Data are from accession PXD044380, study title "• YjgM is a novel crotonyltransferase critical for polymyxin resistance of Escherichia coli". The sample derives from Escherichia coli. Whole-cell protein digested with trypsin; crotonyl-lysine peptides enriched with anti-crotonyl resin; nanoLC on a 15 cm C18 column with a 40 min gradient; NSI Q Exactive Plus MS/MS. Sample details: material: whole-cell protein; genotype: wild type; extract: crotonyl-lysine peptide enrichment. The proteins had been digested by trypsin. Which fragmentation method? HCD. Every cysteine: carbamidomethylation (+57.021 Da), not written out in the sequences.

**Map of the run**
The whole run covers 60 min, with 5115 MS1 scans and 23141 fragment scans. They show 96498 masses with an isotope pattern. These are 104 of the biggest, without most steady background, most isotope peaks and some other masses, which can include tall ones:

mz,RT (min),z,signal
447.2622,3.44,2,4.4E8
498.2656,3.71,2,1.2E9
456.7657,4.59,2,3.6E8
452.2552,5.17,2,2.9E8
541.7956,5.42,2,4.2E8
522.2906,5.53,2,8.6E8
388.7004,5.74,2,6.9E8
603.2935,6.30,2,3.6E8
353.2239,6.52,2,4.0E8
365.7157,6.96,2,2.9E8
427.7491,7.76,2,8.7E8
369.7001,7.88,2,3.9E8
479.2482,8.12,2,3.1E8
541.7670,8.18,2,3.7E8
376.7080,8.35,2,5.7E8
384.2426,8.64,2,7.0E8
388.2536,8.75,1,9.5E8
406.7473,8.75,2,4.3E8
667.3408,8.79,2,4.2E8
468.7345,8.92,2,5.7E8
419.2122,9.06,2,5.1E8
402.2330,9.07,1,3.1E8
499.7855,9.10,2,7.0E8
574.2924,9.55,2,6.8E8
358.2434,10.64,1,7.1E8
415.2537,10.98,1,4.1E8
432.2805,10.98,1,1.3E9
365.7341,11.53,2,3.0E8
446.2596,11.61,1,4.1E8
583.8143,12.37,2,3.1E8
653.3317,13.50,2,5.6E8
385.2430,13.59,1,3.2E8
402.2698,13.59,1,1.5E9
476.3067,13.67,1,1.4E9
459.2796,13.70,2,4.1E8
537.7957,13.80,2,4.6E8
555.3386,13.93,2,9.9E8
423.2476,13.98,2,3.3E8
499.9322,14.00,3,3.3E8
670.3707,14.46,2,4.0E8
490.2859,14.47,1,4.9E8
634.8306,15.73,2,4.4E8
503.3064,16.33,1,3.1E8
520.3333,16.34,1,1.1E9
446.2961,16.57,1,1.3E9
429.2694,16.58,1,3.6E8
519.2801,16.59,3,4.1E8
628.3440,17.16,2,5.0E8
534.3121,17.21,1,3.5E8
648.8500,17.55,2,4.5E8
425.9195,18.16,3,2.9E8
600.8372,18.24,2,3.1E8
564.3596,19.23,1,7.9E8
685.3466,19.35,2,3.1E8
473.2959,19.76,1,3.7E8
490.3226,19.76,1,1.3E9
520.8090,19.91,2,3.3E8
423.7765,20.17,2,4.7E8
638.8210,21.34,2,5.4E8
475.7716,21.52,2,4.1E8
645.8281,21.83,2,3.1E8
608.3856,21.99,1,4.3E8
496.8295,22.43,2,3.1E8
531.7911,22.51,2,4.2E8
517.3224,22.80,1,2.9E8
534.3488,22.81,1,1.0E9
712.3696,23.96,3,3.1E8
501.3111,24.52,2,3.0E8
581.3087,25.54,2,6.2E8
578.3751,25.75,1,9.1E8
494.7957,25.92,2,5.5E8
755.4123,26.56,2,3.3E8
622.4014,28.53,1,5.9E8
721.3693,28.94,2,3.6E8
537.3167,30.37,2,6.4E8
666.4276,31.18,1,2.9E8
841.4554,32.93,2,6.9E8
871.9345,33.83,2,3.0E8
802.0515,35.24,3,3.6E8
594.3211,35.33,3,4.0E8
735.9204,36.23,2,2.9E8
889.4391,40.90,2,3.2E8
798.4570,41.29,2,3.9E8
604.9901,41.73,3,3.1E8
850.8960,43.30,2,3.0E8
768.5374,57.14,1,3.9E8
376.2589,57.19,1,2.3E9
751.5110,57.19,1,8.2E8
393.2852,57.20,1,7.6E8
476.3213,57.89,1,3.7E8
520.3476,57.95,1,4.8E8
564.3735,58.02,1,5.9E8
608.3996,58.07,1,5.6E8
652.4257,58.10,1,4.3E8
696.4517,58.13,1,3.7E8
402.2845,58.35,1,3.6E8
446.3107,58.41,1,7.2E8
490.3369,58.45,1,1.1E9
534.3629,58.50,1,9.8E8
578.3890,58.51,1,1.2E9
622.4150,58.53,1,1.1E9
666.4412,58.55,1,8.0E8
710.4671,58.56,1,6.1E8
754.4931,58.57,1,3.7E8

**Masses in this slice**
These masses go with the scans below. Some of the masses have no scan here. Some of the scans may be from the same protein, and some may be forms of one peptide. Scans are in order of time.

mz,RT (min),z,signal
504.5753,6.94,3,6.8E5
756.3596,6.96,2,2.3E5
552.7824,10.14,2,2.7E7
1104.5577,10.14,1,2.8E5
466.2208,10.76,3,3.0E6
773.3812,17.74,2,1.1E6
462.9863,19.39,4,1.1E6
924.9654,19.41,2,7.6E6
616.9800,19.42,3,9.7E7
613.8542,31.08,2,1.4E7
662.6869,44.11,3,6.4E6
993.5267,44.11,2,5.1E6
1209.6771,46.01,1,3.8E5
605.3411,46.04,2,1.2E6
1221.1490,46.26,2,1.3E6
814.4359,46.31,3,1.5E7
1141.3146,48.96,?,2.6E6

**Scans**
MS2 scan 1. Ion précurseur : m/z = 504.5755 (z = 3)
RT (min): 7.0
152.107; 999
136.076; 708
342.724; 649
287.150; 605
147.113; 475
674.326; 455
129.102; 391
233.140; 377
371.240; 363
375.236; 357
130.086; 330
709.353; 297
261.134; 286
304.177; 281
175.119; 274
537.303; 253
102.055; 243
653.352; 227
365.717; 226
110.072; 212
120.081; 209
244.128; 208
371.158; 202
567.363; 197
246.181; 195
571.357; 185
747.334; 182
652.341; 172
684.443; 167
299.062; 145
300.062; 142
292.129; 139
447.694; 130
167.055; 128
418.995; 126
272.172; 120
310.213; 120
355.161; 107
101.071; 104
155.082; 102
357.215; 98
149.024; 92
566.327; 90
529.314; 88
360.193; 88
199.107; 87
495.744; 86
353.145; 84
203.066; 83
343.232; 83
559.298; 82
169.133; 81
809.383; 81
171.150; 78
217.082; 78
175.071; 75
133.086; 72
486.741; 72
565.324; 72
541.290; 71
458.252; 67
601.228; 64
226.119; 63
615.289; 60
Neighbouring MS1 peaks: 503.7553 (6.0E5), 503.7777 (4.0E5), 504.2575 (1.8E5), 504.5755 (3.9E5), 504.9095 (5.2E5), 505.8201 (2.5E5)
Proposed sequence: FRPGTDEGDYQVK, probability 99%
From: Translation initiation factor IF-3 (infC, P0A709)
Peaks accounted for:
136.08  Y immonium
287.15  b2-NH3
147.11  y1
674.33  b6
129.10  y1-H2O
130.09  y1-NH3
709.35  y6
304.18  b2
537.30  y4
102.06  E immonium
120.08  F immonium
371.16  PGTD internal
246.18  y2
101.07  Q immonium
357.22  y3-NH3
559.30  b5
541.29  b5-H2O
458.25  b4

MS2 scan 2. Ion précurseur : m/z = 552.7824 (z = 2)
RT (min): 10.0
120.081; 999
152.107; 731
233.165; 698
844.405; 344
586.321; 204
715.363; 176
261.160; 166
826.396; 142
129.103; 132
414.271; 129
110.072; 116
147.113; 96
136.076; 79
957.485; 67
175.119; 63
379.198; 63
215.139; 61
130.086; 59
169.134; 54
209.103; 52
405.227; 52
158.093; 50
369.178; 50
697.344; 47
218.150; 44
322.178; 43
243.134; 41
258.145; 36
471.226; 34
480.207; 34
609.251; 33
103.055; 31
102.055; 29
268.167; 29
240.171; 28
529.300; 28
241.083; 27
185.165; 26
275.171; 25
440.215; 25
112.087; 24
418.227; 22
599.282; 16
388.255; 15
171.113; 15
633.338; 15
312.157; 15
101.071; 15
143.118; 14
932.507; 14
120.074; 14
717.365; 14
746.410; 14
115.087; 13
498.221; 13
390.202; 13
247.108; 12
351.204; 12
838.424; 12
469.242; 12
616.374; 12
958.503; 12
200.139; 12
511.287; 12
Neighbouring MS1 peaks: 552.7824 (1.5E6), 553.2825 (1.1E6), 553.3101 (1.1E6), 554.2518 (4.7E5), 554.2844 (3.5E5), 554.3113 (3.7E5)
Proposed sequence: FLEEGDK[+68.0262]AK, probability 99%
From: Translation initiation factor IF-3 (infC, P0A709)
Peaks accounted for:
120.08  F immonium
233.17  a2
844.41  y7
586.32  y5
715.36  y6
261.16  b2
826.40  y7-H2O
129.10  y1-H2O
414.27  y3
147.11  y1
957.49  y8
215.14  LE-CO internal
130.09  y1-NH3
369.18  GDK[+68.0262] internal
218.15  y2
243.13  LE internal
102.06  E immonium
268.17  K[+68.0262]A internal
240.17  K[+68.0262]A-CO internal
529.30  y4
440.22  GDK[+68.0262]A internal
312.16  DK[+68.0262] internal
498.22  EGDK[+68.0262] internal
390.20  b3
200.14  y2-H2O
511.29  y4-H2O

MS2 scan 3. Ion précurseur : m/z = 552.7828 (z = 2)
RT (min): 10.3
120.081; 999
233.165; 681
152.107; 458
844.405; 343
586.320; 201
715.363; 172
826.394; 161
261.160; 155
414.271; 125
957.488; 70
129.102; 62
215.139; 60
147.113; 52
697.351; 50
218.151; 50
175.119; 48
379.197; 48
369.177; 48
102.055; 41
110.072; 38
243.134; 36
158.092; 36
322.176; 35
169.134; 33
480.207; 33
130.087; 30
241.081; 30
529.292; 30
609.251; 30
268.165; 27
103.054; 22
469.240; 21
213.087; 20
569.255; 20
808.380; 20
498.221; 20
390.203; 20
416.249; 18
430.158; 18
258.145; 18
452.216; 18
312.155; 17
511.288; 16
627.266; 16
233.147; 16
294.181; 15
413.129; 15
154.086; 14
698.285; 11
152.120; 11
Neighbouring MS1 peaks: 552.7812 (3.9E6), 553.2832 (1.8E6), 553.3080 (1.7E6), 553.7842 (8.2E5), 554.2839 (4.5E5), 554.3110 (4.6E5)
Same precursor as scan 2 and at about the same time. The peaks in common include scan 2's b3, y1, y2, y3, y5, y6, y7 and y8.
Proposed sequence: FLEEGDK[+68.0262]AK, probability 99%
From: Translation initiation factor IF-3 (infC, P0A709)
Peaks accounted for:
120.08  F immonium
233.17  a2
844.41  y7
586.32  y5
715.36  y6
826.39  y7-H2O
261.16  b2
414.27  y3
957.49  y8
129.10  y1-H2O
215.14  LE-CO internal
147.11  y1
697.35  y6-H2O
218.15  y2
369.18  GDK[+68.0262] internal
102.06  E immonium
243.13  LE internal
130.09  y1-NH3
268.17  K[+68.0262]A internal
498.22  EGDK[+68.0262] internal
390.20  b3
312.16  DK[+68.0262] internal
511.29  y4-H2O

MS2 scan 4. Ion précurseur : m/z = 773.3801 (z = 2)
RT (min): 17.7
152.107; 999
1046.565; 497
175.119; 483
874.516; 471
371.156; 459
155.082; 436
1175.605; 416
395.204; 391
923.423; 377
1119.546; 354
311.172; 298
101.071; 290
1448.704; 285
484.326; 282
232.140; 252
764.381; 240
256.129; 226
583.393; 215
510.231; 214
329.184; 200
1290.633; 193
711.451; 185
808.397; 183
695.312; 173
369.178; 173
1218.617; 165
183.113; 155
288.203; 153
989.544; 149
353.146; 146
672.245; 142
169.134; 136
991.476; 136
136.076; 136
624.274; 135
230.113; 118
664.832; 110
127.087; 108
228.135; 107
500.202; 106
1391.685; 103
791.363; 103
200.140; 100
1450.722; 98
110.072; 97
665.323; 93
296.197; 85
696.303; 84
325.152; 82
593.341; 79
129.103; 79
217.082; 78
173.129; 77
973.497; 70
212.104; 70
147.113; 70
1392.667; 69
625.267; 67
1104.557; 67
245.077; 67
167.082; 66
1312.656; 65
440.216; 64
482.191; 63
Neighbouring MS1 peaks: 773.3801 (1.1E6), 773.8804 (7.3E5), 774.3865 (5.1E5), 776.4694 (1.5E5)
Proposed sequence: PGTDEGDYQVK[+68.0262]LR, probability 90%
From: Translation initiation factor IF-3 (infC, P0A709)
Peaks accounted for:
1046.57  y8
175.12  y1
874.52  y6
371.16  b4
155.08  b2
1175.61  y9
101.07  Q immonium
1448.70  y12
484.33  y3
764.38  prec-H2O²⁺
256.13  b3
583.39  y4
1290.63  y10
711.45  y5
288.20  y2
989.54  y7
353.15  b4-H2O
672.25  b7
136.08  Y immonium
127.09  a2
228.14  a3
500.20  b5
1391.69  y11
296.20  VK[+68.0262] internal
217.08  TD internal
245.08  DE internal
482.19  b5-H2O

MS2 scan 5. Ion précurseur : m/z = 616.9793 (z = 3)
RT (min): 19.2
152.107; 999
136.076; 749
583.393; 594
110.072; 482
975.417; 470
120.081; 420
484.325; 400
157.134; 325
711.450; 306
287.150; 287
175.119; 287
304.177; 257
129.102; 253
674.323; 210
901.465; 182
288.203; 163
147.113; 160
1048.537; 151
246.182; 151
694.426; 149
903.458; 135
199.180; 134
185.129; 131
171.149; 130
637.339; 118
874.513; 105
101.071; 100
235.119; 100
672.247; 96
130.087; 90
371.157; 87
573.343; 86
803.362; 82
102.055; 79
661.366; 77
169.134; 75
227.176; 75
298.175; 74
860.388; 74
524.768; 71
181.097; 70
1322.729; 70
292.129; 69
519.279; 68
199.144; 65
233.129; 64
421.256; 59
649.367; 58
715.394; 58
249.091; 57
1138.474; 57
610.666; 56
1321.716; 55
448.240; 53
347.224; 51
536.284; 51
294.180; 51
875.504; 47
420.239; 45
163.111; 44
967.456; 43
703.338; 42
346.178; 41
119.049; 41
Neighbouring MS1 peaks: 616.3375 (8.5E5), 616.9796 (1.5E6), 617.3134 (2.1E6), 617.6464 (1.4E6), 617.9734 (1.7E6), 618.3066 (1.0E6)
Compared with scan 4, the neutral mass is about 303.17 Da heavier. Recurring here: that scan's y1, y2, y3, y4, y5 and y6. Shifted by that mass: scan 4's b4 to 674.32 (b6 here), b5 to 803.36 (b7 here), b7 to 975.42 (b9 here).
Proposed sequence: FRPGTDEGDYQVK[+68.0262]LR, probability 99%
From: Translation initiation factor IF-3 (infC, P0A709)
Peaks accounted for:
136.08  Y immonium
583.39  y4
975.42  b9
120.08  F immonium
484.33  y3
711.45  y5
287.15  b2-NH3
175.12  y1
304.18  b2
674.32  b6
288.20  y2
694.43  y5-NH3
874.51  y6
101.07  Q immonium
371.16  PGTD internal
803.36  b7
102.06  E immonium
860.39  b8
292.13  YQ internal
1138.47  b10

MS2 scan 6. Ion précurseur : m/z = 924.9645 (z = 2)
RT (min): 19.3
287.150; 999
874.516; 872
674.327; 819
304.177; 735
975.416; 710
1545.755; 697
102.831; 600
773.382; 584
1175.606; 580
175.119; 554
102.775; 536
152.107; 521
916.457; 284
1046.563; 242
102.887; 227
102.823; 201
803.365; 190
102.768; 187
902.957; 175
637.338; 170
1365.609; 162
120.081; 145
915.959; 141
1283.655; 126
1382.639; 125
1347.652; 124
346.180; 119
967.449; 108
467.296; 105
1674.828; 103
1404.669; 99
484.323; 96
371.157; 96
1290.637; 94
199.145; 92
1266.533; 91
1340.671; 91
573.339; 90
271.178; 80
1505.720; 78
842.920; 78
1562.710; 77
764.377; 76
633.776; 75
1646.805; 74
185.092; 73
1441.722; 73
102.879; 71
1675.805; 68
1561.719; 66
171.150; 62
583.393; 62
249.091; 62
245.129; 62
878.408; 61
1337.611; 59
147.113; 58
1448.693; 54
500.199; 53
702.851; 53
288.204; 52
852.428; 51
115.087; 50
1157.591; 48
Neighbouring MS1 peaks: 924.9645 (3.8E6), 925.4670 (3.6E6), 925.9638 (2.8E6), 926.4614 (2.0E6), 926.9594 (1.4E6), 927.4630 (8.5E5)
The same neutral mass as scan 5, at another charge and at about the same time. The peaks in common include that scan's b6, b7, b9, y1, y2, y3, y4 and y6.
Proposed sequence: FRPGTDEGDYQVK[+68.0262]LR, probability 99%
From: Translation initiation factor IF-3 (infC, P0A709)
Peaks accounted for:
287.15  b2-NH3
874.52  y6
674.33  b6
304.18  b2
975.42  b9
1545.76  y13
773.38  y13²⁺
1175.61  y9
175.12  y1
916.46  prec-NH3²⁺
1046.56  y8
803.37  b7
1365.61  b12
120.08  F immonium
915.96  prec-H2O²⁺
467.30  y3-NH3
484.32  y3
371.16  PGTD internal
1290.64  y10
1266.53  b11
271.18  y2-NH3
842.92  y14-NH3²⁺
1562.71  b13 isotope
764.38  y13-H2O²⁺
633.78  b11²⁺
1561.72  b13
583.39  y4
1337.61  a12
1448.69  y12
500.20  PGTDE internal
288.20  y2
1157.59  y9-H2O

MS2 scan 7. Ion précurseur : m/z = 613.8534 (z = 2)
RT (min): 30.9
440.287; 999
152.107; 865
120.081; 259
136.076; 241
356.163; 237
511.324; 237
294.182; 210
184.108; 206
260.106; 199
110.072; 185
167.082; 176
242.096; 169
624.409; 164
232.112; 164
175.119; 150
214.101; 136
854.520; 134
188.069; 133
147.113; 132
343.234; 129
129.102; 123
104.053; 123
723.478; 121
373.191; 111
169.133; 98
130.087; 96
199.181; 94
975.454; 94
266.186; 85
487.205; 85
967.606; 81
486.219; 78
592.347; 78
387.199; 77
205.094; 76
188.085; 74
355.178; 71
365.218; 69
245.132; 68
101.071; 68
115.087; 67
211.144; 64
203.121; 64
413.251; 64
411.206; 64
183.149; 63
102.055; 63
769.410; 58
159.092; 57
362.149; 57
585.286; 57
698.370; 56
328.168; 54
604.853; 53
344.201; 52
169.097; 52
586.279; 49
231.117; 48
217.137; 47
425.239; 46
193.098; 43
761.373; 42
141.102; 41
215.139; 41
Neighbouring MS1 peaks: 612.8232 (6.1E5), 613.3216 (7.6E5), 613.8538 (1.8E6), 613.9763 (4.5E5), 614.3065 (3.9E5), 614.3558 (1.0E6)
Proposed sequence: QMIMVLAPK[+68.0262]K, probability 99%
From: Translation initiation factor IF-3 (infC, P0A709)
Peaks accounted for:
440.29  y3
356.16  b3-NH3
511.32  y4
294.18  PK[+68.0262] internal
260.11  b2
242.10  b2-H2O
624.41  y5
232.11  a2
854.52  y7
147.11  y1
343.23  y2
129.10  y1-H2O
104.05  M immonium
723.48  y6
373.19  b3
130.09  y1-NH3
266.19  PK[+68.0262]-CO internal
487.21  b4-NH3
967.61  y8
486.22  b4-H2O
355.18  b3-H2O
365.22  APK[+68.0262] internal
245.13  MI internal
101.07  a1
203.12  MV-CO internal
769.41  b7-H2O
585.29  b5-H2O
698.37  b6-H2O
604.85  prec-H2O²⁺
344.20  IMV internal
169.10  AP internal
586.28  b5-NH3
231.12  MV internal
217.14  MI-CO internal
141.10  AP-CO internal

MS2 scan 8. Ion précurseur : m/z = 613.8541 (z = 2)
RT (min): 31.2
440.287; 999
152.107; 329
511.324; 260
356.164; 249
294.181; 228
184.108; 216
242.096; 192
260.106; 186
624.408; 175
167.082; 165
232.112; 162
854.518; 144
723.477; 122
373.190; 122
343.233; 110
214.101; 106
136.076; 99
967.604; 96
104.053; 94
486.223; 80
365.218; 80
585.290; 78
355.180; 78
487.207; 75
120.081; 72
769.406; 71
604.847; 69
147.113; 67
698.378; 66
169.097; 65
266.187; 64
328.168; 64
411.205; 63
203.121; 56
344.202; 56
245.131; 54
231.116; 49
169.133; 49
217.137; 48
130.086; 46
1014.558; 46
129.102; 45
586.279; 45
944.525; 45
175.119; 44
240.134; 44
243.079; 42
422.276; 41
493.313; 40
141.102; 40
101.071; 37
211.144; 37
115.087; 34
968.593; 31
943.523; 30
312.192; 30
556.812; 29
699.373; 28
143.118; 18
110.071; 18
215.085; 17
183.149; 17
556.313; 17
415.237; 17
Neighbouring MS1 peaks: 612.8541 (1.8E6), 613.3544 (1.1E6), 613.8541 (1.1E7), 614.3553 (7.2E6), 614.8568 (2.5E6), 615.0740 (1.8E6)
Same precursor as scan 7 and at about the same time. Recurring here: that scan's y1, y2, y3, y4, y5, y6, y7 and y8.
Proposed sequence: QMIMVLAPK[+68.0262]K, probability 99%
From: Translation initiation factor IF-3 (infC, P0A709)
Peaks accounted for:
440.29  y3
511.32  y4
356.16  b3-NH3
294.18  PK[+68.0262] internal
242.10  b2-H2O
260.11  b2
624.41  y5
232.11  a2
854.52  y7
723.48  y6
373.19  b3
343.23  y2
967.60  y8
104.05  M immonium
486.22  b4-H2O
365.22  APK[+68.0262] internal
585.29  b5-H2O
355.18  b3-H2O
487.21  b4-NH3
769.41  b7-H2O
604.85  prec-H2O²⁺
147.11  y1
698.38  b6-H2O
169.10  AP internal
266.19  PK[+68.0262]-CO internal
203.12  MV-CO internal
344.20  IMV internal
245.13  MI internal
231.12  MV internal
217.14  MI-CO internal
130.09  y1-NH3
129.10  y1-H2O
586.28  b5-NH3
243.08  b2-NH3
422.28  y3-H2O
493.31  y4-H2O
141.10  AP-CO internal
101.07  a1
415.24  MVLA internal

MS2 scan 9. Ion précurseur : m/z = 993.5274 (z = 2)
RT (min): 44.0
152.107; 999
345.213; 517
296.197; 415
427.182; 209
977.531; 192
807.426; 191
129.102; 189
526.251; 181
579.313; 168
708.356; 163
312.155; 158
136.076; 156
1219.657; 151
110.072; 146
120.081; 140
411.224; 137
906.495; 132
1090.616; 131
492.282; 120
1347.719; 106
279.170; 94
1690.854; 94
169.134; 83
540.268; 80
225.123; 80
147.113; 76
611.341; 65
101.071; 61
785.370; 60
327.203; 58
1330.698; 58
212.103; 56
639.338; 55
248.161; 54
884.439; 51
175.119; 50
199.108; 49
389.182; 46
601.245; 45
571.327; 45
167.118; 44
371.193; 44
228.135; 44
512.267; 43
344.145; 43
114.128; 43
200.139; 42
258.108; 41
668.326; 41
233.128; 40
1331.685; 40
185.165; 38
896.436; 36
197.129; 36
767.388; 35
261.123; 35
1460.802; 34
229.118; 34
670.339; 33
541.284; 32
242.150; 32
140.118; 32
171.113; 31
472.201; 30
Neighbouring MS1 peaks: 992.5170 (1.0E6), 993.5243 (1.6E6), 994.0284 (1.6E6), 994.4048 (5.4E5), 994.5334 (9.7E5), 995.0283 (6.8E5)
Proposed sequence: VK[+68.0262]DDLQELAVVESFPTK, probability 99%
From: Translation initiation factor IF-3 (infC, P0A709)
Peaks accounted for:
345.21  y3
296.20  b2
427.18  K[+68.0262]DD internal
977.53  y9
807.43  y7
129.10  y1-H2O
526.25  b4
579.31  y5
708.36  y6
312.16  K[+68.0262]D internal
1219.66  y11
120.08  F immonium
411.22  b3
906.50  y8
1090.62  y10
492.28  y4
1347.72  y12
279.17  b2-NH3
1690.85  y15
540.27  K[+68.0262]DDL internal
147.11  y1
611.34  a5
101.07  Q immonium
327.20  y3-H2O
1330.70  y12-NH3
639.34  b5
248.16  y2
199.11  PT internal
371.19  LQE internal
344.15  DDL internal
258.11  QE internal
896.44  b7
767.39  b6
1460.80  y13
229.12  DL internal
242.15  LQ internal
171.11  AV internal
472.20  DDLQ internal

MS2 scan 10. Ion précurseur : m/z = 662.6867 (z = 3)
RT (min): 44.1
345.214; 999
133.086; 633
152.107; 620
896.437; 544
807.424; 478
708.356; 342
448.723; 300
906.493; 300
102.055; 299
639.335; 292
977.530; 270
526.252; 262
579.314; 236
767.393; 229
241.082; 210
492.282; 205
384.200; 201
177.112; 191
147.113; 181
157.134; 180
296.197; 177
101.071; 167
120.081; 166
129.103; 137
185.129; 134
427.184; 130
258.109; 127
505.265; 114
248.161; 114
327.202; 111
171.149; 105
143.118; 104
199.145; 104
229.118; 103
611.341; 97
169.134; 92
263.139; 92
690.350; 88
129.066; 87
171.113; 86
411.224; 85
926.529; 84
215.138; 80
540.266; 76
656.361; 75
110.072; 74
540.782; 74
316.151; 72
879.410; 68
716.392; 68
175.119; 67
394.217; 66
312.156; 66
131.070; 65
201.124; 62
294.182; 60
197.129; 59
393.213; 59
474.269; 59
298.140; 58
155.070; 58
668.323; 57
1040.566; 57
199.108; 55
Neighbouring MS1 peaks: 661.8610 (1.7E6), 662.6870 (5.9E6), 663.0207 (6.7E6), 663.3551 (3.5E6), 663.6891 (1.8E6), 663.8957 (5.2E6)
Same neutral mass as scan 9, at another charge and at about the same time. The peaks in common include that scan's y2, y3, y4, y5, y6, y7, y8 and y9.
Proposed sequence: VK[+68.0262]DDLQELAVVESFPTK, probability 99%
From: Translation initiation factor IF-3 (infC, P0A709)
Peaks accounted for:
345.21  y3
896.44  b7
807.42  y7
708.36  y6
448.72  b7²⁺
906.49  y8
102.06  E immonium
639.34  b5
977.53  y9
526.25  b4
579.31  y5
767.39  b6
492.28  y4
384.20  b6²⁺
147.11  y1
157.13  LA-CO internal
296.20  b2
101.07  Q immonium
120.08  F immonium
129.10  y1-H2O
185.13  LA internal
427.18  K[+68.0262]DD internal
258.11  QE internal
505.27  b8²⁺
248.16  y2
327.20  y3-H2O
171.15  VV-CO internal
143.12  AV-CO internal
199.15  VV internal
229.12  DL internal
611.34  a5
690.35  y6-H2O
171.11  AV internal
411.22  b3
540.27  K[+68.0262]DDL internal
540.78  b9²⁺
316.15  VES internal
879.41  b7-NH3
312.16  K[+68.0262]D internal
201.12  DL-CO internal
393.21  b3-H2O
474.27  y4-H2O
298.14  VES-H2O internal
199.11  PT internal

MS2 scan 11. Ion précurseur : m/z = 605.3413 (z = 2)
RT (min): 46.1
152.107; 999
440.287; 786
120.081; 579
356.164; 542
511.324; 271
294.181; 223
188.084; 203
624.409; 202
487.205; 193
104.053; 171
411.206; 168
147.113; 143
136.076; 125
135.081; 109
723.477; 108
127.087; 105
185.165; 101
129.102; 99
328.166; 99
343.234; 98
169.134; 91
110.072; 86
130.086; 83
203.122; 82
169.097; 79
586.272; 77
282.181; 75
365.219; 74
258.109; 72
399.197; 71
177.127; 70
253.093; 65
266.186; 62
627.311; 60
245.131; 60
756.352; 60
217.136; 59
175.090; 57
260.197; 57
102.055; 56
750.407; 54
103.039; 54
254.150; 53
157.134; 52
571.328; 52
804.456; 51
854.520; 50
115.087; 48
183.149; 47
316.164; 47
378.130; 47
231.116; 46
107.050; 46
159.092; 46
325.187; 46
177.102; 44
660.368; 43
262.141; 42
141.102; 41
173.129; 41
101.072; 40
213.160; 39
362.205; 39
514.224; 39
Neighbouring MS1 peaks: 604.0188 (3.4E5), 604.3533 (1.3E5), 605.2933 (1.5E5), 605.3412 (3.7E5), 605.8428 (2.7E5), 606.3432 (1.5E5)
Against scan 7, this peptide measures about 17.02 Da lighter. The peaks in common include scan 7's y1, y2, y3, y4, y5, y6 and y7. Moved by the same mass: scan 7's b3 to 356.16.
Proposed sequence: [-17.0265]-QMIMVLAPK[+68.0262]K, probability 99%
From: Translation initiation factor IF-3 (infC, P0A709)
Peaks accounted for:
440.29  y3
356.16  b3
511.32  y4
624.41  y5
487.21  b4
104.05  M immonium
147.11  y1
723.48  y6
129.10  y1-H2O
328.17  a3
343.23  y2
130.09  y1-NH3
586.27  b5
282.18  LAP internal
365.22  APK[+68.0262] internal
854.52  y7
101.07  Q immonium

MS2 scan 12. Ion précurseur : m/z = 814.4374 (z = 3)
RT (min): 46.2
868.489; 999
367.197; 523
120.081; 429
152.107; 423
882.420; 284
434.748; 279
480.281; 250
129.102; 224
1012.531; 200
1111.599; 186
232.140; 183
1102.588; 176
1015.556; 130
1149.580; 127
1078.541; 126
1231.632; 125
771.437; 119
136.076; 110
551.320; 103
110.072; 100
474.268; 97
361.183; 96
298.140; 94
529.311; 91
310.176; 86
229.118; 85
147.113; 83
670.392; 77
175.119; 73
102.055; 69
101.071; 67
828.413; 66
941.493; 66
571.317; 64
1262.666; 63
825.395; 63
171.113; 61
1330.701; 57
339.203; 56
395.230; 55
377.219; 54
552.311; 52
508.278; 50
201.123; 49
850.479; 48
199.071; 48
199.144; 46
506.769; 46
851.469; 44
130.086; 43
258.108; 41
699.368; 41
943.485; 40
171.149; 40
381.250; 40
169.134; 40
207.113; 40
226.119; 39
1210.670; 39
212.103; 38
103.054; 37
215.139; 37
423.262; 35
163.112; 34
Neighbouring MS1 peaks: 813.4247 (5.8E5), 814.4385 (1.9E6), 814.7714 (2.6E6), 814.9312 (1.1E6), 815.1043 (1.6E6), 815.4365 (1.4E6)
Proposed sequence: VKDDLQELAVVESFPTK[+68.0262]IEGR, probability 99%
From: Translation initiation factor IF-3 (infC, P0A709)
Peaks accounted for:
868.49  y7
120.08  F immonium
434.75  y7²⁺
1012.53  b9
1111.60  b10
232.14  y2
1102.59  y9
1015.56  y8
1231.63  y10
771.44  y6
474.27  y4
361.18  y3
229.12  DL internal
670.39  y5
175.12  y1
102.06  E immonium
101.07  Q immonium
828.41  b7
941.49  b8
171.11  AV internal
1330.70  y11
395.23  PTK[+68.0262] internal
377.22  y6-H2O²⁺
508.28  y8²⁺
201.12  DL-CO internal
850.48  y7-H2O
199.14  VV internal
506.77  b9²⁺
851.47  y7-NH3
258.11  QE internal
699.37  b6
171.15  VV-CO internal
1210.67  b11

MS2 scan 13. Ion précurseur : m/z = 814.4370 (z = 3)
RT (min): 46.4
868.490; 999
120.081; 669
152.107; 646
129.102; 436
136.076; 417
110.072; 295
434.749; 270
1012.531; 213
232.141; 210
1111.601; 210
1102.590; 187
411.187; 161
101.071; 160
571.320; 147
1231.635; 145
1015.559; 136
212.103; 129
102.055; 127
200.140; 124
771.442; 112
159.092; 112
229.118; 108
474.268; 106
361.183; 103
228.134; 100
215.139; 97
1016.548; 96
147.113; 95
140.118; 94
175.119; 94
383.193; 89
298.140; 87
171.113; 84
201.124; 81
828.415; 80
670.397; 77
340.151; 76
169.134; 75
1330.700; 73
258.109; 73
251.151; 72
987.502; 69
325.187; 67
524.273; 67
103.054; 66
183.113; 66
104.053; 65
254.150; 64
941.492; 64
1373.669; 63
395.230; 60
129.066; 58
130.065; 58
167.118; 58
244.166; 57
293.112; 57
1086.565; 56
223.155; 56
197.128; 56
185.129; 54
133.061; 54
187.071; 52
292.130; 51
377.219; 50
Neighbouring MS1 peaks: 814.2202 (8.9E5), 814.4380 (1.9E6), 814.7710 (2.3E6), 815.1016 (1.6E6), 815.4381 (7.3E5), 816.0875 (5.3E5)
Same precursor as scan 12 and at about the same time. The peaks in common include scan 12's y4, y6, y7, y7²⁺, y8, y9, y10 and y11.
Proposed sequence: VKDDLQELAVVESFPTK[+68.0262]IEGR, probability 99%
From: Translation initiation factor IF-3 (infC, P0A709)
Peaks accounted for:
868.49  y7
120.08  F immonium
434.75  y7²⁺
1012.53  b9
232.14  y2
1111.60  b10
1102.59  y9
101.07  Q immonium
1231.64  y10
1015.56  y8
102.06  E immonium
771.44  y6
229.12  DL internal
474.27  y4
361.18  y3
175.12  y1
171.11  AV internal
201.12  DL-CO internal
828.42  b7
1330.70  y11
258.11  QE internal
325.19  b3-H2O
941.49  b8
395.23  PTK[+68.0262] internal
185.13  LA internal
187.07  EG internal
377.22  y6-H2O²⁺

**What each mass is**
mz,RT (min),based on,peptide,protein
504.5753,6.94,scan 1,FRPGTDEGDYQVK,infC
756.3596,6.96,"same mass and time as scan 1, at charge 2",FRPGTDEGDYQVK,infC
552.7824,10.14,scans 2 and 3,FLEEGDK[+68.0262]AK,infC
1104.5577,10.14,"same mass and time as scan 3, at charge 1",FLEEGDK[+68.0262]AK,infC
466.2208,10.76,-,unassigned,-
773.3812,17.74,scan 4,PGTDEGDYQVK[+68.0262]LR,infC
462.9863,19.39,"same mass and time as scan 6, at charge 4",FRPGTDEGDYQVK[+68.0262]LR,infC
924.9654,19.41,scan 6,FRPGTDEGDYQVK[+68.0262]LR,infC
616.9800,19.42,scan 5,FRPGTDEGDYQVK[+68.0262]LR,infC
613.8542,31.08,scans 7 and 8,QMIMVLAPK[+68.0262]K,infC
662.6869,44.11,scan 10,VK[+68.0262]DDLQELAVVESFPTK,infC
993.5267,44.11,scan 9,VK[+68.0262]DDLQELAVVESFPTK,infC
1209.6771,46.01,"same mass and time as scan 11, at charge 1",[-17.0265]-QMIMVLAPK[+68.0262]K,infC
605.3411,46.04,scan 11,[-17.0265]-QMIMVLAPK[+68.0262]K,infC
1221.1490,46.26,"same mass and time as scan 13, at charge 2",VKDDLQELAVVESFPTK[+68.0262]IEGR,infC
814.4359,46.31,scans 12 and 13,VKDDLQELAVVESFPTK[+68.0262]IEGR,infC
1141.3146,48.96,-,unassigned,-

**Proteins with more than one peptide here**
- Scans 1, 2, 3, 4, 5, 6, 7, 8, 9, 10, 11, 12 and 13: 7 peptides of Translation initiation factor IF-3 (infC, P0A709). These scans cover residues 98-112, 117-125 and 148-178 of its 180 residues.